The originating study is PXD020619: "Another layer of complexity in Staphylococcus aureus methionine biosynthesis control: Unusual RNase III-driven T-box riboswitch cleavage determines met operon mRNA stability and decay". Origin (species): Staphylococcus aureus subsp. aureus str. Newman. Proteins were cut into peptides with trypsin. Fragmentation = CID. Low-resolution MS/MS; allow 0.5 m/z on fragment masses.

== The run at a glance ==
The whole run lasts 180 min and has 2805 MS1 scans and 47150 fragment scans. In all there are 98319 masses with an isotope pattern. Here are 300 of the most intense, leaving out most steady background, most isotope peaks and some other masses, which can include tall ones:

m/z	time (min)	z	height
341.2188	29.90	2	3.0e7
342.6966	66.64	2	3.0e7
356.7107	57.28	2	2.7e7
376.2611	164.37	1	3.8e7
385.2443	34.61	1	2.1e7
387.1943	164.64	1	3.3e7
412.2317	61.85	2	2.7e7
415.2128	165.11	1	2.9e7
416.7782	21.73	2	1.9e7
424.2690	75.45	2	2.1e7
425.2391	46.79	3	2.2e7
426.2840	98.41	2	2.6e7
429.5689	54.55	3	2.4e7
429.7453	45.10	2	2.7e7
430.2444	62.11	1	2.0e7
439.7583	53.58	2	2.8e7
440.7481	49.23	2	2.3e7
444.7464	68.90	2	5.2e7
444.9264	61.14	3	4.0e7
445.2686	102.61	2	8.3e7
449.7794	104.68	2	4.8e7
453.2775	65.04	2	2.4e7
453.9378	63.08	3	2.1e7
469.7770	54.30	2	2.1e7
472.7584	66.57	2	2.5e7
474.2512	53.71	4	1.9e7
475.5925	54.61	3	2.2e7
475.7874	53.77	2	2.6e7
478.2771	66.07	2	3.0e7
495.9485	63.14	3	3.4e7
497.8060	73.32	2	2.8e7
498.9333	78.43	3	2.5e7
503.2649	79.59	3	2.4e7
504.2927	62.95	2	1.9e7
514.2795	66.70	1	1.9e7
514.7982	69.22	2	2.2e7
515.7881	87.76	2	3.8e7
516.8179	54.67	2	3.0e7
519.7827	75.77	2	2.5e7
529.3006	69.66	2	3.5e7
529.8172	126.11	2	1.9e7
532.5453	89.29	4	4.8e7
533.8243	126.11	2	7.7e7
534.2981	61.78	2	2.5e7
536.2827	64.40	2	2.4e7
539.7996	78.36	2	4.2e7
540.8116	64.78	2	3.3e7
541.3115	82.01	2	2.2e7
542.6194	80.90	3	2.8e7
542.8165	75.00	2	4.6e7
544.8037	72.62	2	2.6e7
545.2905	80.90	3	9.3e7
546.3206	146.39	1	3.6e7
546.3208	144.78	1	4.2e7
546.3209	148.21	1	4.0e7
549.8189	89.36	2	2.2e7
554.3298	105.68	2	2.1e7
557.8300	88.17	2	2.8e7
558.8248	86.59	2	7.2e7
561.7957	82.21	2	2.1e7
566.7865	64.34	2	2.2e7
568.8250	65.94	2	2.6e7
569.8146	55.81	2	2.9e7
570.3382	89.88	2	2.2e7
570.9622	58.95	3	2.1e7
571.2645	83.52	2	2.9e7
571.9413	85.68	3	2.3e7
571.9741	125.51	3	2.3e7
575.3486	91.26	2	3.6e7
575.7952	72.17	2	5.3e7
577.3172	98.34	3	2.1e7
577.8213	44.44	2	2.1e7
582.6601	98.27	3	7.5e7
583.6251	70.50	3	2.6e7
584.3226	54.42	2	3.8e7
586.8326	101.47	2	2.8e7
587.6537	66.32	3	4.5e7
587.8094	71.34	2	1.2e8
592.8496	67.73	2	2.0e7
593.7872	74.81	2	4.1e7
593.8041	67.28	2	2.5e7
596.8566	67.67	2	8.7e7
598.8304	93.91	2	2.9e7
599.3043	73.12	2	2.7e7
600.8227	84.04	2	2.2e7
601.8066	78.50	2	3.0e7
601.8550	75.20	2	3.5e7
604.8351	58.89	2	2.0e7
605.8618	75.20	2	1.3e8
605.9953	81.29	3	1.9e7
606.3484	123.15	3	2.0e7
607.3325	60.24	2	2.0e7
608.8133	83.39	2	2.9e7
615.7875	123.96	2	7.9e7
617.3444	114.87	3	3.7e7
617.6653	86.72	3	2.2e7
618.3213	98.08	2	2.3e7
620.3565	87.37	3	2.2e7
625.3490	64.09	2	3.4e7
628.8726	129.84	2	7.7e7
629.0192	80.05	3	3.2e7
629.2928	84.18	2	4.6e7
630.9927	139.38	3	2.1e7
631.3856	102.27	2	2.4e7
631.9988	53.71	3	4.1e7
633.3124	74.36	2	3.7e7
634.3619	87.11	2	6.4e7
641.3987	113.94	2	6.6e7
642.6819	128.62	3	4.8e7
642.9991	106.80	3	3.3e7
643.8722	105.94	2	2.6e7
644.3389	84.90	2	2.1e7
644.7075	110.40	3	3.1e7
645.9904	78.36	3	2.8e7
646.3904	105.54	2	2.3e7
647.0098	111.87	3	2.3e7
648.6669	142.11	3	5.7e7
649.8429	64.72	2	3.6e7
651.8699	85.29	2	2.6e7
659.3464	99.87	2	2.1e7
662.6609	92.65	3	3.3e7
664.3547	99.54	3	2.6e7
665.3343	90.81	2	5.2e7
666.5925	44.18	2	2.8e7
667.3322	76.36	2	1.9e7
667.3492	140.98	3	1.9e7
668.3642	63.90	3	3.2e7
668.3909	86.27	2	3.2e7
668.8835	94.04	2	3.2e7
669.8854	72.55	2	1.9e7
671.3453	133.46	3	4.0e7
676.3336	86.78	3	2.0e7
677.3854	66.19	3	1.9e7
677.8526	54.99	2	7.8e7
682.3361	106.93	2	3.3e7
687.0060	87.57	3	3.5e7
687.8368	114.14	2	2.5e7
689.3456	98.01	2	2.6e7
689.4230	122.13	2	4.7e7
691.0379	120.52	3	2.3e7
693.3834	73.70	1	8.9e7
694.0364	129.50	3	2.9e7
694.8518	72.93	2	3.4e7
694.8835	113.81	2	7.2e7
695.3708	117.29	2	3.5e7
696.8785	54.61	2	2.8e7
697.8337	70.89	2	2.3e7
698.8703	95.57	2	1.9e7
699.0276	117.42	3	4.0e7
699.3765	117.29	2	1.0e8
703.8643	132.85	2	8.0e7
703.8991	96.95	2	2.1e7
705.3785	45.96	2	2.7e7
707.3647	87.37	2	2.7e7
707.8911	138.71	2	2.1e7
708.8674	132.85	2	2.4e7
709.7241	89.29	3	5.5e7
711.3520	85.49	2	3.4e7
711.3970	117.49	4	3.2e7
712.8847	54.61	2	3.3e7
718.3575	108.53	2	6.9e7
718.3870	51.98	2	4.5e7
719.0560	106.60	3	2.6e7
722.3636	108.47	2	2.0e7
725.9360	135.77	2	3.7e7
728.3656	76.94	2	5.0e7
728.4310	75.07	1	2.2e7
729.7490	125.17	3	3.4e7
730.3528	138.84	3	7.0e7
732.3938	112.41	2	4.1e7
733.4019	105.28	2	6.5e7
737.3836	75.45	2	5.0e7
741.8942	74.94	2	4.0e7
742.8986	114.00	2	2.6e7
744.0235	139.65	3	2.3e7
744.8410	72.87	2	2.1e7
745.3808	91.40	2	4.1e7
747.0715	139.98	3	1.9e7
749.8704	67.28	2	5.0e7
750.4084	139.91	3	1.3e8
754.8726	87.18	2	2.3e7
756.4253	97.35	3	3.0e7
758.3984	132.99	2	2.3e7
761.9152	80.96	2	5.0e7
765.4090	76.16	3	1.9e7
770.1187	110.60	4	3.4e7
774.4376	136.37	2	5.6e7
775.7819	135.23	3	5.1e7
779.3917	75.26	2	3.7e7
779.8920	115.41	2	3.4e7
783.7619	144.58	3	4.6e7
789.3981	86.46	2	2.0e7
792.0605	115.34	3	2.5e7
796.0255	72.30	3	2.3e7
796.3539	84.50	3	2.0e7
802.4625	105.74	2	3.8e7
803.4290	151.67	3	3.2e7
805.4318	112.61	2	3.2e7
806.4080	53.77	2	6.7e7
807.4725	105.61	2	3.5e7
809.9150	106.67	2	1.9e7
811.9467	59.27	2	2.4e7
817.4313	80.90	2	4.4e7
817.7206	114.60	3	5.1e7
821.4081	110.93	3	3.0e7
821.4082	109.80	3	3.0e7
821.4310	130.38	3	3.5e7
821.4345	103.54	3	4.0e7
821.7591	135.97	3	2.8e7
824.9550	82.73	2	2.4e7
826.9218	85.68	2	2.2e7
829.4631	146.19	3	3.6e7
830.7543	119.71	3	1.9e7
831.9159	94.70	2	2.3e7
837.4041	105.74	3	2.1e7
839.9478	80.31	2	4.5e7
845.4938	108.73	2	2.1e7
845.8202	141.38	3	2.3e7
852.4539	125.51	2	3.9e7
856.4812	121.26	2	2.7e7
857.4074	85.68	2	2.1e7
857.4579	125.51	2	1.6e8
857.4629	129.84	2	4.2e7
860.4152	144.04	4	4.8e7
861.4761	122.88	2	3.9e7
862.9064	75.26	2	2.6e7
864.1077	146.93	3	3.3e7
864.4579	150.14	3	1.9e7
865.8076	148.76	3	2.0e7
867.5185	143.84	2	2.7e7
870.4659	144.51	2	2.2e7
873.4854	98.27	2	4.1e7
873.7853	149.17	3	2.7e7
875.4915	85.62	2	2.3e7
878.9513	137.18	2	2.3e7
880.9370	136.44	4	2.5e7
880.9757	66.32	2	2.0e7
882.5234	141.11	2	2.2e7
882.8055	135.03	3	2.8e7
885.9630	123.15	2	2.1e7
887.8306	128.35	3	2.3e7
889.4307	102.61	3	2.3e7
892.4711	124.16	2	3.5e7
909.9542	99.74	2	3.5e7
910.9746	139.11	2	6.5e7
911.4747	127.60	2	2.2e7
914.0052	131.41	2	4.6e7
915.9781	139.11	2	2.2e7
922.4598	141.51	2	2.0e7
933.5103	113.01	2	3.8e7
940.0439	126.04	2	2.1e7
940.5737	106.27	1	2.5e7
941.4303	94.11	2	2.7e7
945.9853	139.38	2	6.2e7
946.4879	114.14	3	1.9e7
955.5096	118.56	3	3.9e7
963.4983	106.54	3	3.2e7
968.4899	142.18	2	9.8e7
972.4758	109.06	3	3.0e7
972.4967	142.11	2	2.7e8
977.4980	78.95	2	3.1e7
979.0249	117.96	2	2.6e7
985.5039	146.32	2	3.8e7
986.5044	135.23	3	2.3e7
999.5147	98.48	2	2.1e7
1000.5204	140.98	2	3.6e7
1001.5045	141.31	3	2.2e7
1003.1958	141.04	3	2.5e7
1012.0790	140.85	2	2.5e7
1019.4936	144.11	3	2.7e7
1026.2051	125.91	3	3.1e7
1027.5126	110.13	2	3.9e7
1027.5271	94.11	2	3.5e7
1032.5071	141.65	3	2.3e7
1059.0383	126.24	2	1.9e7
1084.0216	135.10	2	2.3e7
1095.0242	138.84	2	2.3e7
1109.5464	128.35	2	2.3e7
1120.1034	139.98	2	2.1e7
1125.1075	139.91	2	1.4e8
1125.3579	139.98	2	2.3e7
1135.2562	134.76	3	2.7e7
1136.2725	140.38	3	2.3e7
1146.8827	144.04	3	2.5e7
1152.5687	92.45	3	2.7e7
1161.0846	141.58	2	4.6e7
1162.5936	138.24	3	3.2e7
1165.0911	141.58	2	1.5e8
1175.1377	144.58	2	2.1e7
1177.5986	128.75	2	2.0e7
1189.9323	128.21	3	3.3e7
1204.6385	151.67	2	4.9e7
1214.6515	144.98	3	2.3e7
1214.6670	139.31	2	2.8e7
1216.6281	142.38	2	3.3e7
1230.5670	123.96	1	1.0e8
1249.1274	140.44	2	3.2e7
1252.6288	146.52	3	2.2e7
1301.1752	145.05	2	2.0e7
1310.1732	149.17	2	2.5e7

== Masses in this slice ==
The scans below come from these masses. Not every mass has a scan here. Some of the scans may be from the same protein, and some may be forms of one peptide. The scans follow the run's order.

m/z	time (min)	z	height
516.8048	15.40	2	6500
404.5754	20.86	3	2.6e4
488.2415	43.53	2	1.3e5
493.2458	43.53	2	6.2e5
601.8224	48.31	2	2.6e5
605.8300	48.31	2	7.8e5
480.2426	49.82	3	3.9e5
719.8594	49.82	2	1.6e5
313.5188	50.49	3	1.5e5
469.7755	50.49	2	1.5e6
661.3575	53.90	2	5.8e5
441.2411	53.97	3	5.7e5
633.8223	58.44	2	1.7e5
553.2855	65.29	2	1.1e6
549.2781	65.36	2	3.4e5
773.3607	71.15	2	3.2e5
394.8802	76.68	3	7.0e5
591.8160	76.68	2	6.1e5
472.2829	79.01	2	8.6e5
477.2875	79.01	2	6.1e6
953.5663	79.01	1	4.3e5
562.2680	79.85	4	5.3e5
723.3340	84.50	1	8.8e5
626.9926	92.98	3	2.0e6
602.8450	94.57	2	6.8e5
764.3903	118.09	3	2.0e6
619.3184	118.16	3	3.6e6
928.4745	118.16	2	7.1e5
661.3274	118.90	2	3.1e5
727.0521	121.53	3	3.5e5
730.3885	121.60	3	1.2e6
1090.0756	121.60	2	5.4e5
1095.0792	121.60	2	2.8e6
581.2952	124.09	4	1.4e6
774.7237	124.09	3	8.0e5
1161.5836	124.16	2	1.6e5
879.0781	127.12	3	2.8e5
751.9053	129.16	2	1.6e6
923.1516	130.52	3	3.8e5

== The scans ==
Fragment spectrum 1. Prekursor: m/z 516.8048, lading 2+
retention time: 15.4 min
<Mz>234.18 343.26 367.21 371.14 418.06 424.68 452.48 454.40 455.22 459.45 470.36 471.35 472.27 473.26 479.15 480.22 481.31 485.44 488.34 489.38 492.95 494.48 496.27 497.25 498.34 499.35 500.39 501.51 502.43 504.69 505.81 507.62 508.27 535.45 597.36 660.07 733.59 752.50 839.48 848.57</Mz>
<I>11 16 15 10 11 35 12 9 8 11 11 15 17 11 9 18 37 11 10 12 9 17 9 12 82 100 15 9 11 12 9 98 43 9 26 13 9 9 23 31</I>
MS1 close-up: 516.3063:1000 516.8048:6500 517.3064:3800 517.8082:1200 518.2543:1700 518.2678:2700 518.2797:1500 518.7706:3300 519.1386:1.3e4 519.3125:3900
Putative IDs:
1) AIDK(+8)VQQSK(+8) [very high]
Identified fragments: y4 (498.34) | y5 (597.36) | y6 (733.59) | y7 (848.57) | y7++ (424.68) | y8++ (481.31) | b5 (535.45) | parent-H2O++ (507.62)

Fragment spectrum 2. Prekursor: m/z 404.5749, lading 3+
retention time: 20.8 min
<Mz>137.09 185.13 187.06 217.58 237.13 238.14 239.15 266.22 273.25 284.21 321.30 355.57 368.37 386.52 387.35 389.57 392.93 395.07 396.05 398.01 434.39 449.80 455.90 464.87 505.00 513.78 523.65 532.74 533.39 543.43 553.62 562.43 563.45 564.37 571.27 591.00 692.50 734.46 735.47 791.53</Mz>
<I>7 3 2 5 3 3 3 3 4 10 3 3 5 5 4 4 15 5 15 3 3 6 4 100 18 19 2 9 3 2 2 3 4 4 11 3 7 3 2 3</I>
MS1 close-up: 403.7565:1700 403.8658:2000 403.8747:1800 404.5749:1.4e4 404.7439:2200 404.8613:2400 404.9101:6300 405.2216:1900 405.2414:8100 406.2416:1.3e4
Putative IDs:
1) FK(+8)HVEELK(+8)R(+10) [very high]
Identified fragments: y1 (185.13) | y2 (321.30) | y3 (434.39) | y4 (563.45) | y5 (692.50) | y6 (791.53) | y6++ (396.05) | y7++ (464.87) | y8++ (532.74) | b2 (284.21) | b2-H2O (266.22)

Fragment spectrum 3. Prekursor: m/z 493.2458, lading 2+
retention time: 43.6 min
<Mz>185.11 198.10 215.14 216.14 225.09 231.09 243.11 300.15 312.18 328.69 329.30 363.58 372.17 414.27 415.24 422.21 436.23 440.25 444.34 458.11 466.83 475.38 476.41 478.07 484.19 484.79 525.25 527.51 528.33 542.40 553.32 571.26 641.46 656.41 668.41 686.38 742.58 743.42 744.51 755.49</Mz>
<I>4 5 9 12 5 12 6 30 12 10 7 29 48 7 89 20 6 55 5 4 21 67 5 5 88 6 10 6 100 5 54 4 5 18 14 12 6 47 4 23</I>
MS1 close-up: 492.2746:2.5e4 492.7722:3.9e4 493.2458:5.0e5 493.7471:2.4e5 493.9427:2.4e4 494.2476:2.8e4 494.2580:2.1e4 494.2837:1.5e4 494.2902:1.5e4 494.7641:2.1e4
Putative IDs:
1) ELSQLDDR(+10) [very high]
Identified fragments: y1 (185.11) | y2 (300.15) | y3 (415.24) | y4 (528.33) | y5 (656.41) | y5++ (328.69) | y6 (743.42) | y6++ (372.17) | b2 (243.11) | b5 (571.26) | b6 (686.38) | b2-H2O (225.09) | b3-H2O (312.18) | b4-H2O (440.25) | b5-H2O (553.32) | b6-H2O (668.41) | a2 (215.14) | parent-H2O++ (484.19) | y6 iso1 (744.51)

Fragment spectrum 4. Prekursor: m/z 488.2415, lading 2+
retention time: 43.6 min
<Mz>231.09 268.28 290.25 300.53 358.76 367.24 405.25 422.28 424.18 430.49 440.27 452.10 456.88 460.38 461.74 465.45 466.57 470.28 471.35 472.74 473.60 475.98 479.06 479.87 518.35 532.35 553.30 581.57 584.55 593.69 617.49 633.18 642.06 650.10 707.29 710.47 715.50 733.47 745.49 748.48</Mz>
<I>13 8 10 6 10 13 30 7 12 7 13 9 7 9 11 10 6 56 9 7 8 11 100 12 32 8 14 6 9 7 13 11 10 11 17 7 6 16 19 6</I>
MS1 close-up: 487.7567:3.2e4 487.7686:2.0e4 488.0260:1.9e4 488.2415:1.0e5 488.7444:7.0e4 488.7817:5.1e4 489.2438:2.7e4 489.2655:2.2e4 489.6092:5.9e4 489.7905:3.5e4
Relative to scan 3, the neutral mass is about 10.01 Da lighter. Moved by the same mass, divided by the ion's charge: scan 3's y2 to 290.25, y3 to 405.25, y4 to 518.35, y6 to 733.47, y6++ to 367.24.
Putative IDs:
1) ELSQLDDR [very high]
Identified fragments: y2 (290.25) | y3 (405.25) | y4 (518.35) | y6 (733.47) | y6++ (367.24) | y6-H2O (715.50) | b4-H2O (440.27) | b5-H2O (553.30) | parent-H2O++ (479.06)

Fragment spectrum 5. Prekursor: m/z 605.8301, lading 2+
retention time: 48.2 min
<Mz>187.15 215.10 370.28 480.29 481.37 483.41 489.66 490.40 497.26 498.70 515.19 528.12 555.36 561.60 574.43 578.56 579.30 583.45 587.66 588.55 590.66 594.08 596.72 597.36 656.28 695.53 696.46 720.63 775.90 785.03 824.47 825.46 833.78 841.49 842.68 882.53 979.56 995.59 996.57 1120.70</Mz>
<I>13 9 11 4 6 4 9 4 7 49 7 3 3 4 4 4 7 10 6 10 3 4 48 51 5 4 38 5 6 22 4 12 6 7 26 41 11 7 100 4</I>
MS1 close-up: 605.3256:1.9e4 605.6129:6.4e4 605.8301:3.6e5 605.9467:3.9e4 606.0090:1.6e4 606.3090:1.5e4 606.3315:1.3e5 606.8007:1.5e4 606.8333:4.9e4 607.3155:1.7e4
Putative IDs:
1) TLNGEVNISGAK(+8) [very high]
Identified fragments: y4 (370.28) | y5 (483.41) | y6 (597.36) | y7 (696.46) | y8 (825.46) | y9 (882.53) | y10 (996.57) | y10++ (498.70) | y11++ (555.36) | b2 (215.10) | b5 (515.19) | b8 (841.49) | y6-H2O (579.30) | y10-NH3 (979.56) | b5-H2O (497.26) | b8-NH3 (824.47) | a2 (187.15) | parent-H2O++ (596.72)

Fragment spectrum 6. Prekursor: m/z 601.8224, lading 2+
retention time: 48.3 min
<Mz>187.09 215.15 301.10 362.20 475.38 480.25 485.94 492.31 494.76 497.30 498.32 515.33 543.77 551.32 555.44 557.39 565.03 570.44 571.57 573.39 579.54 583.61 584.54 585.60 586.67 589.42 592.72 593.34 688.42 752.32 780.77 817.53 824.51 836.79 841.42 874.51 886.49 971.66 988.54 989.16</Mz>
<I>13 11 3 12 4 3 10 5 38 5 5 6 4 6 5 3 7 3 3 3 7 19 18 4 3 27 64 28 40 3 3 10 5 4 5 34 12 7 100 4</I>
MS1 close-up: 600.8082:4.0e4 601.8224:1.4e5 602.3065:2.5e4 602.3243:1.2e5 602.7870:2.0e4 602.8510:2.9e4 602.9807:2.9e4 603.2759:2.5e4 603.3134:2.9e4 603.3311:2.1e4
Against scan 5, the neutral mass is about 8.02 Da lighter. The peaks in common include that scan's b2, b5 and b8. Moved by the same mass: scan 5's y4 to 362.20, y5 to 475.38, y6 to 589.42, y7 to 688.42, y8 to 817.53.
Putative IDs:
1) TLNGEVNISGAK [very high]
Identified fragments: y4 (362.20) | y5 (475.38) | y6 (589.42) | y7 (688.42) | y8 (817.53) | y9 (874.51) | y10 (988.54) | y10++ (494.76) | y11++ (551.32) | b2 (215.15) | b5 (515.33) | b8 (841.42) | y10-H2O++ (485.94) | b5-H2O (497.30) | b5-NH3 (498.32) | b8-NH3 (824.51) | a2 (187.09) | parent-H2O++ (592.72)

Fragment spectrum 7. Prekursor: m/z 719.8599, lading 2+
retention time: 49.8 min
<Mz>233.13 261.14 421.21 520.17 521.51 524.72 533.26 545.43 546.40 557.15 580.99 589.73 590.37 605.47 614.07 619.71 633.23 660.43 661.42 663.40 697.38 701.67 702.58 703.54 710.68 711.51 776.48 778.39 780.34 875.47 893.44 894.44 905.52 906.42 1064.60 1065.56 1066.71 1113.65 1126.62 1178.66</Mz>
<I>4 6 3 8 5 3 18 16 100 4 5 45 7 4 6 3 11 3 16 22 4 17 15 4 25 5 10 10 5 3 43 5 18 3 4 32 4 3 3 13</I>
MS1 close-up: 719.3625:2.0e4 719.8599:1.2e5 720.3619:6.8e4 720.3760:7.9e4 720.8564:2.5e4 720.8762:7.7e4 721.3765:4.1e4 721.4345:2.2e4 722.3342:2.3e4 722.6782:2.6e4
Putative IDs:
1) IFIC(cam)EDDPK(+8)QR(+10) [very high]
Identified fragments: y4 (546.40) | y5 (661.42) | y6 (776.48) | y7 (905.52) | y8 (1065.56) | y8++ (533.26) | y9 (1178.66) | y9++ (589.73) | b2 (261.14) | b5 (663.40) | b6 (778.39) | b7 (893.44) | b9 (1126.62) | y9-H2O++ (580.99) | b7-H2O (875.47) | a2 (233.13) | parent-H2O++ (710.68) | b7 iso1 (894.44) | y7 iso1 (906.42) | y8 iso1 (1066.71)

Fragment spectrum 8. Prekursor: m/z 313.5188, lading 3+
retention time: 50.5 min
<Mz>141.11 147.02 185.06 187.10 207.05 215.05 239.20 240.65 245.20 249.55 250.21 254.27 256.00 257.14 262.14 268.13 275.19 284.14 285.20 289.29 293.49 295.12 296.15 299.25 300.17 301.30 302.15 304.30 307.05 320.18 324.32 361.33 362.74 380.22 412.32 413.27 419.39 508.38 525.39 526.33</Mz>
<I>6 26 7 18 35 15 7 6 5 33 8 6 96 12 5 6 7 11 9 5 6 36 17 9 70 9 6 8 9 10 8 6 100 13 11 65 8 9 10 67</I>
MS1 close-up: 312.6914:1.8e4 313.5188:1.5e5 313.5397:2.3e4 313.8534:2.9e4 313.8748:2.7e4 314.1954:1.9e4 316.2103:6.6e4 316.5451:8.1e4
Putative IDs:
1) K(+8)FEIIDR(+10) [high]
Identified fragments: y1 (185.06) | y2 (300.17) | b2 (284.14) | b5++ (320.18) | b3++ or y3++ (207.05) | y3 or b3 (413.27) | y4 or b4 (526.33)

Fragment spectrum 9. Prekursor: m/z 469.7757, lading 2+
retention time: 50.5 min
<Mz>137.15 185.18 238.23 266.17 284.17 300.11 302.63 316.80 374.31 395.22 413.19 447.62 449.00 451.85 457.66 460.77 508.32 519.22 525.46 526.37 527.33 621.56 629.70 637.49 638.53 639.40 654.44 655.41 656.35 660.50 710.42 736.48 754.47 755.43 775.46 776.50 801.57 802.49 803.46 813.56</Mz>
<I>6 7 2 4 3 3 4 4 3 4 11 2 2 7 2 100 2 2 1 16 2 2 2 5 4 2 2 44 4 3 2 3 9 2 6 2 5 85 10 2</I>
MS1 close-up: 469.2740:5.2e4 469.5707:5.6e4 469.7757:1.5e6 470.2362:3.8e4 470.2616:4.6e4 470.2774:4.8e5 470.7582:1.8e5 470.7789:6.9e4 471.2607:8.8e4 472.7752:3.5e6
The same neutral mass as scan 8, at another charge and at about the same time. The peaks in common include that scan's b2, y1 and y2.
Putative IDs:
1) K(+8)FEIIDR(+10) [very high]
Identified fragments: y1 (185.18) | y2 (300.11) | y5 (655.41) | y6 (802.49) | b2 (284.17) | b6 (754.47) | y5-H2O (637.49) | b2-H2O (266.17) | b6-H2O (736.48) | y3 or b3 (413.19) | y4 or b4 (526.37) | parent-H2O++ (460.77) | y5 iso1 (656.35) | b6 iso1 (755.43) | y6 iso1 (803.46)

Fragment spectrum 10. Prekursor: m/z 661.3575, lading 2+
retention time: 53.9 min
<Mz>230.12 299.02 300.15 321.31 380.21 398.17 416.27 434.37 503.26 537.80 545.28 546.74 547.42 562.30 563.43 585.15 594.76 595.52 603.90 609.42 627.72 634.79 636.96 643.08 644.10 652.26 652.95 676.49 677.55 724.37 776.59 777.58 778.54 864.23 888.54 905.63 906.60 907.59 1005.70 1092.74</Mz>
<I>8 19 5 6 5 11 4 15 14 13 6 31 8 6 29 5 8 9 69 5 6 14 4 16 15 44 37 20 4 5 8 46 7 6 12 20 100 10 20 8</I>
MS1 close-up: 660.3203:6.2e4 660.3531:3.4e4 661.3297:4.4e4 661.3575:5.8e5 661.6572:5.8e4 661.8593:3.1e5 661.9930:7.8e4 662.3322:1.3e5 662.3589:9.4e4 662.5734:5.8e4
Putative IDs:
1) DNSVETIELK(+8)R(+10) [very high]
Identified fragments: y2 (321.31) | y3 (434.37) | y4 (563.43) | y5 (676.49) | y6 (777.58) | y7 (906.60) | y8 (1005.70) | y8++ (503.26) | y9 (1092.74) | y9++ (546.74) | y10++ (603.90) | b2 (230.12) | b4 (416.27) | b5 (545.28) | b3-H2O (299.02) | b4-H2O (398.17) | b8 or y7-H2O (888.54) | parent-H2O++ (652.26) | y5 iso1 (677.55) | y6 iso1 (778.54) | y7 iso1 (907.59)

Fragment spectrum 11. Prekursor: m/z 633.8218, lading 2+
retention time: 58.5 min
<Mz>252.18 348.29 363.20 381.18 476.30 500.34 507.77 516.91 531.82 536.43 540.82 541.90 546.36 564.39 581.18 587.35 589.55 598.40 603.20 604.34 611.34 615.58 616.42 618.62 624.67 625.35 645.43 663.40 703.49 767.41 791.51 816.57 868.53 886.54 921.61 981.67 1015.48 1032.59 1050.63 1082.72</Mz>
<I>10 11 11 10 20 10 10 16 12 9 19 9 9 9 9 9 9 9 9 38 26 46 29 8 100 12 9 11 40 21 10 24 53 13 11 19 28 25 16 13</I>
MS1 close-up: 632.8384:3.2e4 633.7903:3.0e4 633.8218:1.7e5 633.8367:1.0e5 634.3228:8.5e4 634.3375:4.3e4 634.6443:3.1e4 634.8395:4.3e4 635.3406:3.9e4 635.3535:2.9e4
Putative IDs:
1) YASELVQQYR(+10) [very high]
Identified fragments: y2 (348.29) | y3 (476.30) | y4 (604.34) | y5 (703.49) | y6 (816.57) | y8 (1032.59) | y8++ (516.91) | b5 (564.39) | b6 (663.40) | b7 (791.51) | b9 (1082.72) | y4-NH3 (587.35) | b5-H2O (546.36) | b6-H2O (645.43) | parent-H2O++ (624.67)

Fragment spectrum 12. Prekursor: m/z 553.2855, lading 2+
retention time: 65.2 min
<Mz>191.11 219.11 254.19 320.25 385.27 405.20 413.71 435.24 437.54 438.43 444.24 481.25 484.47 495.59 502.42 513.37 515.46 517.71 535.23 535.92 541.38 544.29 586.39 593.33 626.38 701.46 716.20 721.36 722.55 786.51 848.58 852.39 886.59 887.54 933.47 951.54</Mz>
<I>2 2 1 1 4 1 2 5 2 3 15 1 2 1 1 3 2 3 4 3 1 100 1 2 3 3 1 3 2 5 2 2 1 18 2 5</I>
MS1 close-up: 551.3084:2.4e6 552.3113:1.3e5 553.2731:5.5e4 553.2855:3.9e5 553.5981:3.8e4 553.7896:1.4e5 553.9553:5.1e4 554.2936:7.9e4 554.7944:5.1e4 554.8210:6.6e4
Putative IDs:
1) AFTC(cam)IQMVK(+8) [moderate]
2) AFTC(cam)LQMVK(+8) [very low]
The I/L forms fit the peaks equally well.
Identified fragments for the leading candidate: y2 (254.19) | y3 (385.27) | y4 (513.37) | y5 (626.38) | y6 (786.51) | y7 (887.54) | y7++ (444.24) | y8++ (517.71) | b2 (219.11) | b5 (593.33) | b6 (721.36) | b7 (852.39) | b8 (951.54) | y7-H2O++ (435.24) | b8-H2O (933.47) | a2 (191.11) | parent-H2O++ (544.29)

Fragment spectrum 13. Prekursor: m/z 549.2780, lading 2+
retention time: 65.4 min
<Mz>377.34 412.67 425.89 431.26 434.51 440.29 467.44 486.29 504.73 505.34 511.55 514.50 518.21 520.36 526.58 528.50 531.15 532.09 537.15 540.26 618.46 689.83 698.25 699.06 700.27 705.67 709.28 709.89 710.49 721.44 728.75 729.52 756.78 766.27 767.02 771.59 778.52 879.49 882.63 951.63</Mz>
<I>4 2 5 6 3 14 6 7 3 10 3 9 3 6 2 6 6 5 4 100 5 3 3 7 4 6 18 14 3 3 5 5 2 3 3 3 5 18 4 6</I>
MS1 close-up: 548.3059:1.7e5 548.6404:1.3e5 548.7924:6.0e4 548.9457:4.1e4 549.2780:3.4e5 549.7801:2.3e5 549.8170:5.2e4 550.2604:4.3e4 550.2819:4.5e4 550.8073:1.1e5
Putative IDs:
1) AFTC(cam)IQMVK [low]
2) AFTC(cam)LQMVK [low]
The I/L forms fit the peaks equally well.
Identified fragments for the leading candidate: y3 (377.34) | y4 (505.34) | y5 (618.46) | y6 (778.52) | y7 (879.49) | y7++ (440.29) | b6 (721.44) | b8 (951.63) | parent-H2O++ (540.26)

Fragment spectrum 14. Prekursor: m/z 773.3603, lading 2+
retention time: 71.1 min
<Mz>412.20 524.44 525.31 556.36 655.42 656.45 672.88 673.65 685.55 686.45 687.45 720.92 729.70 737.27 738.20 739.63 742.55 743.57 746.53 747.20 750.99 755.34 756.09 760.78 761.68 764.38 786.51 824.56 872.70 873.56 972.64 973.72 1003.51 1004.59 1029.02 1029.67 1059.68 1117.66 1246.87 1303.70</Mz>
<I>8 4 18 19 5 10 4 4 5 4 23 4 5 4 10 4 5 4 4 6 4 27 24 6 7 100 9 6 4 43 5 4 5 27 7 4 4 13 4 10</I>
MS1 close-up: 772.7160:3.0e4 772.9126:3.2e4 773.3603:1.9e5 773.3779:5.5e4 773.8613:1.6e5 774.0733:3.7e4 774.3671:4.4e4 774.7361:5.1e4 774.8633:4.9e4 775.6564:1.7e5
Putative IDs:
1) QNGELMSVMSQGEK(+8) [very high]
Identified fragments: y5 (556.36) | y6 (687.45) | y7 (786.51) | y8 (873.56) | y9 (1004.59) | y10 (1117.66) | y12 (1303.70) | b4-NH3 (412.20) | b5-H2O (524.44) | b5-NH3 (525.31) | b6-H2O (655.42) | b6-NH3 (656.45) | b7-H2O (742.55) | b9-H2O (972.64) | b10-H2O (1059.68) | parent-H2O++ (764.38) | b9-H2O iso1 (973.72)

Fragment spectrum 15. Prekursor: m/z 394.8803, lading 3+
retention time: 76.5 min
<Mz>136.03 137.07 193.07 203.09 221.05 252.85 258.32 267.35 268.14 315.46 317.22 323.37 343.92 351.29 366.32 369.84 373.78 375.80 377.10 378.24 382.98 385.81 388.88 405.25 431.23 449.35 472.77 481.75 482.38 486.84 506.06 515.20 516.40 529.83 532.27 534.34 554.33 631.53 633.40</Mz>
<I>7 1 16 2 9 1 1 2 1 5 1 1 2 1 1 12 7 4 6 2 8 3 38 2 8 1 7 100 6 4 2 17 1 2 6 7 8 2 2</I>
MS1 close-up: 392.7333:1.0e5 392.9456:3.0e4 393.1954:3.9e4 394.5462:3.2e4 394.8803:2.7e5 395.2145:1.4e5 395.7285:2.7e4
Putative IDs:
1) GYTDIVEHLK(+8) [very high]
Identified fragments: y4 (534.34) | y5 (633.40) | y6++ (373.78) | y7++ (431.23) | y8++ (481.75) | b2 (221.05) | b9++ (515.20) | y8-H2O++ (472.77) | y9-H2O++ (554.33) | b5-H2O (532.27) | a2 (193.07) | parent-H2O+++ (388.88) | imm(Y) (136.03)

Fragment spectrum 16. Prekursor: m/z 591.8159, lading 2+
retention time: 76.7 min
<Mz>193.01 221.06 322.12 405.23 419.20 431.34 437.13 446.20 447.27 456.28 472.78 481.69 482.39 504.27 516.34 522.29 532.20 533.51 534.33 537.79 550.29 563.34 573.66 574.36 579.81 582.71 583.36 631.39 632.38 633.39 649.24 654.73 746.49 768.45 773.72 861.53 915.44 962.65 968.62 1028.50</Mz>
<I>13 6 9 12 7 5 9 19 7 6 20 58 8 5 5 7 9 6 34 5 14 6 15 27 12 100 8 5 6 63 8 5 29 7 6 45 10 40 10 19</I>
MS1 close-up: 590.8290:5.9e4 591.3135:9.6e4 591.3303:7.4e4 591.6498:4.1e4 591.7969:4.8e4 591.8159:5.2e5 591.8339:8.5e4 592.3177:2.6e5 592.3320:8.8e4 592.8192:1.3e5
Same neutral mass as scan 15, at another charge and at about the same time. Shared peaks include that scan's b2, y4, y5, y7++ and y8++.
Putative IDs:
1) GYTDIVEHLK(+8) [very high]
Identified fragments: y3 (405.23) | y4 (534.33) | y5 (633.39) | y6 (746.49) | y7 (861.53) | y7++ (431.34) | y8 (962.65) | y8++ (481.69) | y9++ (563.34) | b2 (221.06) | b3 (322.12) | b4 (437.13) | b5 (550.29) | b6 (649.24) | b8 (915.44) | b9 (1028.50) | y4-H2O (516.34) | y8-H2O++ (472.78) | b4-H2O (419.20) | b5-H2O (532.20) | b6-H2O (631.39) | a2 (193.01) | a5 (522.29) | parent-H2O++ (582.71)

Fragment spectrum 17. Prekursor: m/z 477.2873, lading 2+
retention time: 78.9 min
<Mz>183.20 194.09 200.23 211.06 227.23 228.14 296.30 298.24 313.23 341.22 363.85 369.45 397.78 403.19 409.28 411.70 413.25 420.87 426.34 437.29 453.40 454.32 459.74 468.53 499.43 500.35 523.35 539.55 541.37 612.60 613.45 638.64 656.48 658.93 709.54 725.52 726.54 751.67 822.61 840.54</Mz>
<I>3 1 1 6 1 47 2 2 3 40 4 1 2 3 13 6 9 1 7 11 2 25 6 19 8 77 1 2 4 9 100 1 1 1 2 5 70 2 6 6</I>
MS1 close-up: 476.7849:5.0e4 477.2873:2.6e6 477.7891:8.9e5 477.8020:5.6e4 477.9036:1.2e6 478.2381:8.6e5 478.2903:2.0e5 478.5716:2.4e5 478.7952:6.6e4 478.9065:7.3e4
Putative IDs:
1) LNIISDR(+10)L [very high]
Identified fragments: y2 (298.24) | y3 (413.25) | y4 (500.35) | y5 (613.45) | y6 (726.54) | y6++ (363.85) | y7 (840.54) | b2 (228.14) | b3 (341.22) | b4 (454.32) | b5 (541.37) | b2-NH3 (211.06) | b4-NH3 (437.29) | b5-H2O (523.35) | a2 (200.23) | a3 (313.23) | a4 (426.34) | parent-H2O++ (468.53)

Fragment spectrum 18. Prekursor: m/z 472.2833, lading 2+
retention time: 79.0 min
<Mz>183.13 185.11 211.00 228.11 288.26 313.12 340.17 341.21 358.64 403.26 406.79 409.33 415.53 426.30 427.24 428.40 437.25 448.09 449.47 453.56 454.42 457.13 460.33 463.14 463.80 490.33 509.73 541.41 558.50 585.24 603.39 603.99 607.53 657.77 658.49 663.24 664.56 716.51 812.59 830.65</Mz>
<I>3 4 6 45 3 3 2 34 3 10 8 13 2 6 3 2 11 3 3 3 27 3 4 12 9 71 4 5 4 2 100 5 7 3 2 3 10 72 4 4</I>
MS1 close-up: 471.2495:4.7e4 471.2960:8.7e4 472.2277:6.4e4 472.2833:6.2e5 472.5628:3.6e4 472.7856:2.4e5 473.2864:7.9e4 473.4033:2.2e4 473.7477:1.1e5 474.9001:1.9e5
Relative to scan 17, this peptide measures about 10.01 Da lighter. Shared peaks include scan 17's b2, b3, b4 and b5. Moved by the same mass: that scan's y2 to 288.26, y3 to 403.26, y4 to 490.33, y5 to 603.39, y6 to 716.51.
Putative IDs:
1) LNIISDRL [very high]
Identified fragments: y2 (288.26) | y3 (403.26) | y4 (490.33) | y5 (603.39) | y6 (716.51) | y7 (830.65) | b2 (228.11) | b3 (341.21) | b4 (454.42) | b5 (541.41) | b4-NH3 (437.25) | parent-H2O++ (463.14)

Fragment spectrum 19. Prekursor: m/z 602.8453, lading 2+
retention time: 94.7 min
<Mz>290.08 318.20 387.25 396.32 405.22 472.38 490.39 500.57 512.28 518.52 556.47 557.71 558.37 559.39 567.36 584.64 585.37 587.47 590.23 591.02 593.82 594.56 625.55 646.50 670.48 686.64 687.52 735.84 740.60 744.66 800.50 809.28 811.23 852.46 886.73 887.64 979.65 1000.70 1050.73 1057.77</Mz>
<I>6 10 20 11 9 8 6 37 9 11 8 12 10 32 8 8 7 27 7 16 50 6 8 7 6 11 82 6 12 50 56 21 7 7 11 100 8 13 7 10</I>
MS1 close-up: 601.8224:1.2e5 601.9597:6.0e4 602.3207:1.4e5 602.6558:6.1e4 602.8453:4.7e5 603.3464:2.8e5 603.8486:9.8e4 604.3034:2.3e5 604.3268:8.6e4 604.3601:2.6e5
Putative IDs:
1) FGLSIQYGLAK(+8) [very high]
Identified fragments: y4 (396.32) | y5 (559.39) | y6 (687.52) | y7 (800.50) | y8 (887.64) | y9 (1000.70) | y10 (1057.77) | b3 (318.20) | b4 (405.22) | b5 (518.52) | b6 (646.50) | b7 (809.28) | b9 (979.65) | b10 (1050.73) | y6-NH3 (670.48) | b4-H2O (387.25) | a3 (290.08) | a5 (490.39) | parent-H2O++ (593.82)

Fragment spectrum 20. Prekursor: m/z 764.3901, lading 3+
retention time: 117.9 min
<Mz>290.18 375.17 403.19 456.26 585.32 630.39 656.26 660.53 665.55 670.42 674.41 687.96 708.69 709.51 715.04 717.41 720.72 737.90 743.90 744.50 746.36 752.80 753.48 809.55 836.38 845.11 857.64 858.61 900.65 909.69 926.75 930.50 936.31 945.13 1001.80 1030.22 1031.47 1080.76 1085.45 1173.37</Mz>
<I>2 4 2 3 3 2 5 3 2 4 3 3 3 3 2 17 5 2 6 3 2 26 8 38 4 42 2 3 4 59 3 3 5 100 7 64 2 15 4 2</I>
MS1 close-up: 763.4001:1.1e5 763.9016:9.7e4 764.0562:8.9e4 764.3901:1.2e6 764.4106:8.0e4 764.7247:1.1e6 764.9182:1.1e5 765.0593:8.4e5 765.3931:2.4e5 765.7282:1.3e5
Putative IDs:
1) MTGLAEAIANTVQAAQQHDSVK(+8) [very high]
Identified fragments: y12++ (660.53) | y13++ (717.41) | y14++ (752.80) | y15++ (809.55) | y16++ (845.11) | y17++ (909.69) | y18++ (945.13) | y19++ (1001.80) | y20++ (1030.22) | y21++ (1080.76) | b3 (290.18) | b4 (403.19) | b7 (674.41) | b9 (858.61) | b6-H2O (585.32) | b7-H2O (656.26)

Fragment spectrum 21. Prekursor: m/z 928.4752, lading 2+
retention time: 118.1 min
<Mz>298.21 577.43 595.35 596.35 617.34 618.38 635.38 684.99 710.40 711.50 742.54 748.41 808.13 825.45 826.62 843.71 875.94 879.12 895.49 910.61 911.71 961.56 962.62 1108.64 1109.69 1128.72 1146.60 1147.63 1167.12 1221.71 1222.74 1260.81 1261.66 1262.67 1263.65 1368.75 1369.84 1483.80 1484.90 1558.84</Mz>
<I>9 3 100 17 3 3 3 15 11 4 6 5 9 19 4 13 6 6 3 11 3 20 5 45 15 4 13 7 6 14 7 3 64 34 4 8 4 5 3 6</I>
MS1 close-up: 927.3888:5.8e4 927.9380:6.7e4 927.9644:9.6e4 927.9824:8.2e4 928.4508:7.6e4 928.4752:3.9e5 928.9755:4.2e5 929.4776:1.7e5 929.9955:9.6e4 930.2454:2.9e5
Putative IDs:
1) VAAMDFIFK(+8)DDPAELR(+10) [very high]
Identified fragments: y2 (298.21) | y5 (595.35) | y6 (710.40) | y7 (825.45) | y8 (961.56) | y9 (1108.64) | y10 (1221.71) | y11 (1368.75) | y11++ (684.99) | y12 (1483.80) | y12++ (742.54) | y13++ (808.13) | y14++ (843.71) | y15++ (879.12) | b6 (635.38) | b7 (748.41) | b8 (895.49) | b10 (1146.60) | b11 (1261.66) | b14 (1558.84) | y5-H2O (577.43) | b6-H2O (617.34) | b6-NH3 (618.38) | b10-H2O (1128.72) | y5 iso1 (596.35) | y6 iso1 (711.50) | y7 iso1 (826.62) | y8 iso1 (962.62) | y9 iso1 (1109.69) | b10 iso1 (1147.63) | y10 iso1 (1222.74) | b11 iso1 (1262.67) | y11 iso1 (1369.84) | y12 iso1 (1484.90)

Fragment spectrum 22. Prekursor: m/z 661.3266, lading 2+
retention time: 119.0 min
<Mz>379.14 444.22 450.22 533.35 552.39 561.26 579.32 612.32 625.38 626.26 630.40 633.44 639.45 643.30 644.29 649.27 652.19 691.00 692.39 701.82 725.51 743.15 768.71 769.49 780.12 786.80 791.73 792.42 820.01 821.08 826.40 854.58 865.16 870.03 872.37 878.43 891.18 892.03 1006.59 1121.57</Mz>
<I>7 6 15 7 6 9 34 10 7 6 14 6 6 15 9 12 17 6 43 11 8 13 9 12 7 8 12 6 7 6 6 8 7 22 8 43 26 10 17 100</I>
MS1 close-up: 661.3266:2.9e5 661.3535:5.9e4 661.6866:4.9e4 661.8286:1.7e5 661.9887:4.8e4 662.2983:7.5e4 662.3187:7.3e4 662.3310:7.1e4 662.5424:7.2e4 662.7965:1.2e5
Putative IDs:
1) TVDQWIEAMTK [very high]
Identified fragments: y3 (379.14) | y4 (450.22) | y5 (579.32) | y6 (692.39) | y7 (878.43) | y8 (1006.59) | y9 (1121.57) | b4 (444.22) | b5 (630.40) | b7 (872.37) | y9-H2O++ (552.39) | b5-H2O (612.32) | y5-H2O or y9++ (561.26) | parent-H2O++ (652.19)

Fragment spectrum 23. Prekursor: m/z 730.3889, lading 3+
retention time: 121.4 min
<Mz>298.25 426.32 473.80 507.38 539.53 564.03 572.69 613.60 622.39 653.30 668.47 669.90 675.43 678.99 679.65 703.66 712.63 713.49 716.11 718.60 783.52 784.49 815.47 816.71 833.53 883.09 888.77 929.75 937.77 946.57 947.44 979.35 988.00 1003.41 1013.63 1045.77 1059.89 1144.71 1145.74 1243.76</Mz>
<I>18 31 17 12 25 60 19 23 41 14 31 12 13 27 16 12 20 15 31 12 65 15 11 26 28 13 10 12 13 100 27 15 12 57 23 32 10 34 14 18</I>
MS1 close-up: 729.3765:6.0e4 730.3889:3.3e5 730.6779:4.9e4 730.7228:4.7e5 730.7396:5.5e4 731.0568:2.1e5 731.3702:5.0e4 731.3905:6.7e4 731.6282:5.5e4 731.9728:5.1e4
Putative IDs:
1) TIAQNFGTPTIVYDELQIR(+10) [very high]
Identified fragments: y2 (298.25) | y3 (426.32) | y4 (539.53) | y5 (668.47) | y6 (783.52) | y7 (946.57) | y7++ (473.80) | y8 (1045.77) | y11++ (678.99) | y15++ (888.77) | y17++ (988.00) | b6 (675.43) | b8 (833.53) | b11 (1144.71) | b12 (1243.76) | b12++ (622.39) | b18++ (1003.41) | b8-H2O (815.47) | b10-H2O (1013.63) | b10-H2O++ (507.38) | b11-H2O++ (564.03) | b12-H2O++ (613.60) | b17-H2O++ (937.77) | y6 iso1 (784.49) | y7 iso1 (947.44) | b11 iso1 (1145.74)

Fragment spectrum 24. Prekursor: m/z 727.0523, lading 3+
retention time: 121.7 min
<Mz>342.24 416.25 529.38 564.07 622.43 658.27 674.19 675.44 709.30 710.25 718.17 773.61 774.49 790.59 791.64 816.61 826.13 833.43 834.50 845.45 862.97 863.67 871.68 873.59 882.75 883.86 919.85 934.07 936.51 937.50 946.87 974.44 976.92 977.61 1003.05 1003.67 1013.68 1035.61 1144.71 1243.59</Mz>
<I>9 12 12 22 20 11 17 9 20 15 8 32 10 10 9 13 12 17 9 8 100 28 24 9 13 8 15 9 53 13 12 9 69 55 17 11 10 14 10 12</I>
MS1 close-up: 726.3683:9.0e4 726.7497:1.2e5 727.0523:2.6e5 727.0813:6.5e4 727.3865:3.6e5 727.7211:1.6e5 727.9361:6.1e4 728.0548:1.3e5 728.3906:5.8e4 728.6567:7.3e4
Compared with scan 23, this peptide measures about 10.01 Da lighter. Recurring here: that scan's b6, b8, b11, b12, b12++ and b18++. Shifted by that mass: that scan's y3 to 416.25, y4 to 529.38, y6 to 773.61, y7 to 936.51, y8 to 1035.61.
Putative IDs:
1) TIAQNFGTPTIVYDELQIR [very high]
Identified fragments: y3 (416.25) | y4 (529.38) | y6 (773.61) | y7 (936.51) | y8 (1035.61) | y11++ (674.19) | b6 (675.44) | b8 (833.43) | b11 (1144.71) | b12 (1243.59) | b12++ (622.43) | b15++ (826.13) | b16++ (882.75) | b18++ (1003.05) | b11-H2O++ (564.07) | b16-H2O++ (873.59) | y5 or b6-NH3 (658.27) | y6 iso1 (774.49) | b8 iso1 (834.50) | y7 iso1 (937.50)

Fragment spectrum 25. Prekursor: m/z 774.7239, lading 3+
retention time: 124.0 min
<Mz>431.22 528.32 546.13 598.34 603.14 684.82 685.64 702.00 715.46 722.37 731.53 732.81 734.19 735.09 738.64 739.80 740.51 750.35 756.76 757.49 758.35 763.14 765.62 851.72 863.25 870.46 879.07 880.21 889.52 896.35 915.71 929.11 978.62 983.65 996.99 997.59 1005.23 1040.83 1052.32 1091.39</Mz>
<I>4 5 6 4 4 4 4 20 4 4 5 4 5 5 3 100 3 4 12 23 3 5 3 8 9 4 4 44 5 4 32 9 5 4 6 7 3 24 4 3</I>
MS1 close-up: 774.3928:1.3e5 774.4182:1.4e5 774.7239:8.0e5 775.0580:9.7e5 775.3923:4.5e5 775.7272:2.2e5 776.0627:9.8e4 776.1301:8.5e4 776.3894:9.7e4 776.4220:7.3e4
Putative IDs:
1) ELSYAGFSVFHDEALQPLYK(+8) [high]
Identified fragments: y3 (431.22) | y4 (528.32) | y11++ (684.82) | y14++ (851.72) | y15++ (880.21) | y16++ (915.71) | y17++ (996.99) | y18++ (1040.83) | b7-H2O (750.35)

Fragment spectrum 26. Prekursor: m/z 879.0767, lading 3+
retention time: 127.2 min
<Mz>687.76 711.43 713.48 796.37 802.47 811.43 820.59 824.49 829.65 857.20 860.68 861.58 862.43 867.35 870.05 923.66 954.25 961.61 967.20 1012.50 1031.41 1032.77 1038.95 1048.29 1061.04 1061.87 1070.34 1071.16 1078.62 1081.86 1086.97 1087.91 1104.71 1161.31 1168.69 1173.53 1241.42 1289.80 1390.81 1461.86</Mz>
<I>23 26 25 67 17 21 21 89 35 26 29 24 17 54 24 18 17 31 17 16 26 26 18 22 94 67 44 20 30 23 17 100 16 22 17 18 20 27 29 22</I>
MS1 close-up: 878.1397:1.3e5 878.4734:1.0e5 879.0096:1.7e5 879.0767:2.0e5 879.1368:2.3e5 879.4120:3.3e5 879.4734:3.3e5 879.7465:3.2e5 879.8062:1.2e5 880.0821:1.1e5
Putative IDs:
1) IVEDGGHFLEEDGFETFTALQDR(+10) [moderate]
Identified fragments: y6 (713.48) | y7 (860.68) | y8 (961.61) | b18++ (1012.50) | b19++ (1048.29) | b20++ (1104.71) | b21++ (1168.69)

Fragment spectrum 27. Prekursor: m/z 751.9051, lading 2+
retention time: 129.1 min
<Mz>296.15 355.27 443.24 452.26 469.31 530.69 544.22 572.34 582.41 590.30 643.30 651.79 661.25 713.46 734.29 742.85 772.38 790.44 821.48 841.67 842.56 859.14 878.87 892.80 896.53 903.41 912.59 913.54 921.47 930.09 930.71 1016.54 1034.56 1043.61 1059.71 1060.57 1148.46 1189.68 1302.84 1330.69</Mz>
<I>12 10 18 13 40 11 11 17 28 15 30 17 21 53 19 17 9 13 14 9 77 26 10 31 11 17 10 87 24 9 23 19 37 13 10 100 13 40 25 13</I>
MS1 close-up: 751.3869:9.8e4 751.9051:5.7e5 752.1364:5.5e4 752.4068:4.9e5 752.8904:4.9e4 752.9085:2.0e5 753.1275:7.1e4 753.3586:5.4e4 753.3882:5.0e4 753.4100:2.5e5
Putative IDs:
1) VTLEFAEMLNSIK(+8) [very high]
Identified fragments: y3 (355.27) | y4 (469.31) | y5 (582.41) | y6 (713.46) | y7 (842.56) | y8 (913.54) | y9 (1060.57) | y10 (1189.68) | y11 (1302.84) | y11++ (651.79) | b4 (443.24) | b5 (590.30) | b6 (661.25) | b7 (790.44) | b8 (921.47) | b9 (1034.56) | b10 (1148.46) | y4-NH3 (452.26) | y8-NH3 (896.53) | y9-NH3 (1043.61) | b3-H2O (296.15) | b5-H2O (572.34) | b7-H2O (772.38) | b8-H2O (903.41) | b9-H2O (1016.54) | b12-H2O (1330.69) | parent-H2O++ (742.85)

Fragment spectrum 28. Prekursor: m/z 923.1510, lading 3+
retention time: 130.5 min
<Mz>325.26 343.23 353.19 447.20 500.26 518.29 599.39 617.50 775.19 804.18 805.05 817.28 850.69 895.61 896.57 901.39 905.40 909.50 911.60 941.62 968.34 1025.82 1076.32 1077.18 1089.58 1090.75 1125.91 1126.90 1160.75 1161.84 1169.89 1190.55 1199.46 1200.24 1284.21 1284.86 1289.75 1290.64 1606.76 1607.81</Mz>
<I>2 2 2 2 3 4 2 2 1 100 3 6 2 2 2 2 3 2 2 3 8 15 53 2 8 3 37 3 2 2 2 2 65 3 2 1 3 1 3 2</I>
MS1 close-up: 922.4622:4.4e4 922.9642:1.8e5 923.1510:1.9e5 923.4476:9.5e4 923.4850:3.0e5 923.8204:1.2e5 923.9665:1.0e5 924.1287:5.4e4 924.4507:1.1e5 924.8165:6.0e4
Putative IDs:
1) EAGIFVTDVPQEAQILDSAYSEIK(+8)K(+8) [high]
Identified fragments: y8 (941.62) | y17++ (968.34) | y18++ (1025.82) | y19++ (1076.32) | y20++ (1125.91) | y21++ (1199.46) | b5 (518.29) | b6 (617.50) | b4-H2O (353.19) | b5-H2O (500.26) | b6-H2O (599.39)

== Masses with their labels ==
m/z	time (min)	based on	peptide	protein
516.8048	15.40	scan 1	AIDK(+8)VQQSK(+8)	lysA
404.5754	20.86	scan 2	FK(+8)HVEELK(+8)R(+10)	murA2
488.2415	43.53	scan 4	ELSQLDDR	agrA
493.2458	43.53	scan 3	ELSQLDDR(+10)	agrA
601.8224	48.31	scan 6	TLNGEVNISGAK	murA2
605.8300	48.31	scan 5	TLNGEVNISGAK(+8)	murA2
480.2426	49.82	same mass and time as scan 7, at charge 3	IFIC(cam)EDDPK(+8)QR(+10)	agrA
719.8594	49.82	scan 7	IFIC(cam)EDDPK(+8)QR(+10)	agrA
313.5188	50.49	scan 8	K(+8)FEIIDR(+10)	Alkylhydroperoxidase AhpD family protein (A0A0H3KIR5)
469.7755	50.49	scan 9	K(+8)FEIIDR(+10)	Alkylhydroperoxidase AhpD family protein (A0A0H3KIR5)
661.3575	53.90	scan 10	DNSVETIELK(+8)R(+10)	agrA
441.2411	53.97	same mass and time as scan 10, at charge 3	DNSVETIELK(+8)R(+10)	agrA
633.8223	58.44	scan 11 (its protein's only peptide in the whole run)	YASELVQQYR(+10)	LysR family regulatory protein (A0A0H3KA59) (rests on one peptide)
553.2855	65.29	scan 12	AFTC(cam)IQMVK(+8) (I or L uncertain)	lysA
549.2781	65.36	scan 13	AFTC(cam)IQMVK (I or L uncertain)	lysA
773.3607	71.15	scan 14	QNGELMSVMSQGEK(+8)	Alkylhydroperoxidase AhpD family protein (A0A0H3KIR5)
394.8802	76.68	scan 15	GYTDIVEHLK(+8)	murA2
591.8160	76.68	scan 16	GYTDIVEHLK(+8)	murA2
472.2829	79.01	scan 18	LNIISDRL	Alkylhydroperoxidase AhpD family protein (A0A0H3KIR5)
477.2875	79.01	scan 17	LNIISDR(+10)L	Alkylhydroperoxidase AhpD family protein (A0A0H3KIR5)
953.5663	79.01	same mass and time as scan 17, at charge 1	LNIISDR(+10)L	Alkylhydroperoxidase AhpD family protein (A0A0H3KIR5)
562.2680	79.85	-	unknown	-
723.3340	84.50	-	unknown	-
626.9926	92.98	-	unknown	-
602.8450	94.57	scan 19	FGLSIQYGLAK(+8)	lysA
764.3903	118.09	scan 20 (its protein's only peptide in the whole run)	MTGLAEAIANTVQAAQQHDSVK(+8)	Phenol-soluble modulin beta 2 (A0A0H3KSC6) (rests on one peptide)
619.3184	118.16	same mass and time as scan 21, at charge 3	VAAMDFIFK(+8)DDPAELR(+10)	agrA
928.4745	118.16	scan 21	VAAMDFIFK(+8)DDPAELR(+10)	agrA
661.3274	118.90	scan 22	TVDQWIEAMTK	Hydrolase ydeN (A0A0H3KHA1)
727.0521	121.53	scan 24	TIAQNFGTPTIVYDELQIR	lysA
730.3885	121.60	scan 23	TIAQNFGTPTIVYDELQIR(+10)	lysA
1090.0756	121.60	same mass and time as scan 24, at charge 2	TIAQNFGTPTIVYDELQIR	lysA
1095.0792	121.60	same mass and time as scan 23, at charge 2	TIAQNFGTPTIVYDELQIR(+10)	lysA
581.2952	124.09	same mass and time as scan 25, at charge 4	ELSYAGFSVFHDEALQPLYK(+8)	thrA
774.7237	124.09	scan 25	ELSYAGFSVFHDEALQPLYK(+8)	thrA
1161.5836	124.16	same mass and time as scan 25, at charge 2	ELSYAGFSVFHDEALQPLYK(+8)	thrA
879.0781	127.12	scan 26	IVEDGGHFLEEDGFETFTALQDR(+10) (uncertain)	Hydrolase ydeN (A0A0H3KHA1), if the peptide is right
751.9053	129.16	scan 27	VTLEFAEMLNSIK(+8)	Alkylhydroperoxidase AhpD family protein (A0A0H3KIR5)
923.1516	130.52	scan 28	EAGIFVTDVPQEAQILDSAYSEIK(+8)K(+8)	thrA

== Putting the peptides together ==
- Scans 1, 12, 13, 19, 23 and 24: 4 peptides of Diaminopimelate decarboxylase (lysA, A0A0H3KCP4). These scans cover residues 20-38, 63-71, 170-180 and 182-190 of its 421 residues.
- Scans 2, 5, 6, 15 and 16: 3 peptides of UDP-N-acetylglucosamine 1-carboxyvinyltransferase 2 (murA2, P65456). These scans cover residues 13-24, 334-342 and 399-408 of its 419 residues.
- Scans 3, 4, 7, 10 and 21: 4 peptides of Accessory gene regulator protein A (agrA, P0A0I7). These scans cover residues 3-13, 102-117, 137-147 and 188-195 of its 238 residues.
- Scans 8, 9, 14, 17, 18 and 27: 4 peptides of Alkylhydroperoxidase AhpD family protein (NWMN_2371, A0A0H3KIR5). These scans cover residues 8-21, 85-97, 101-107 and 133-140 of its 140 residues.
- Scans 25 and 28: 2 peptides of Aspartokinase (thrA, A0A0H3KCK0). These scans cover residues 149-173 and 252-271 of its 464 residues.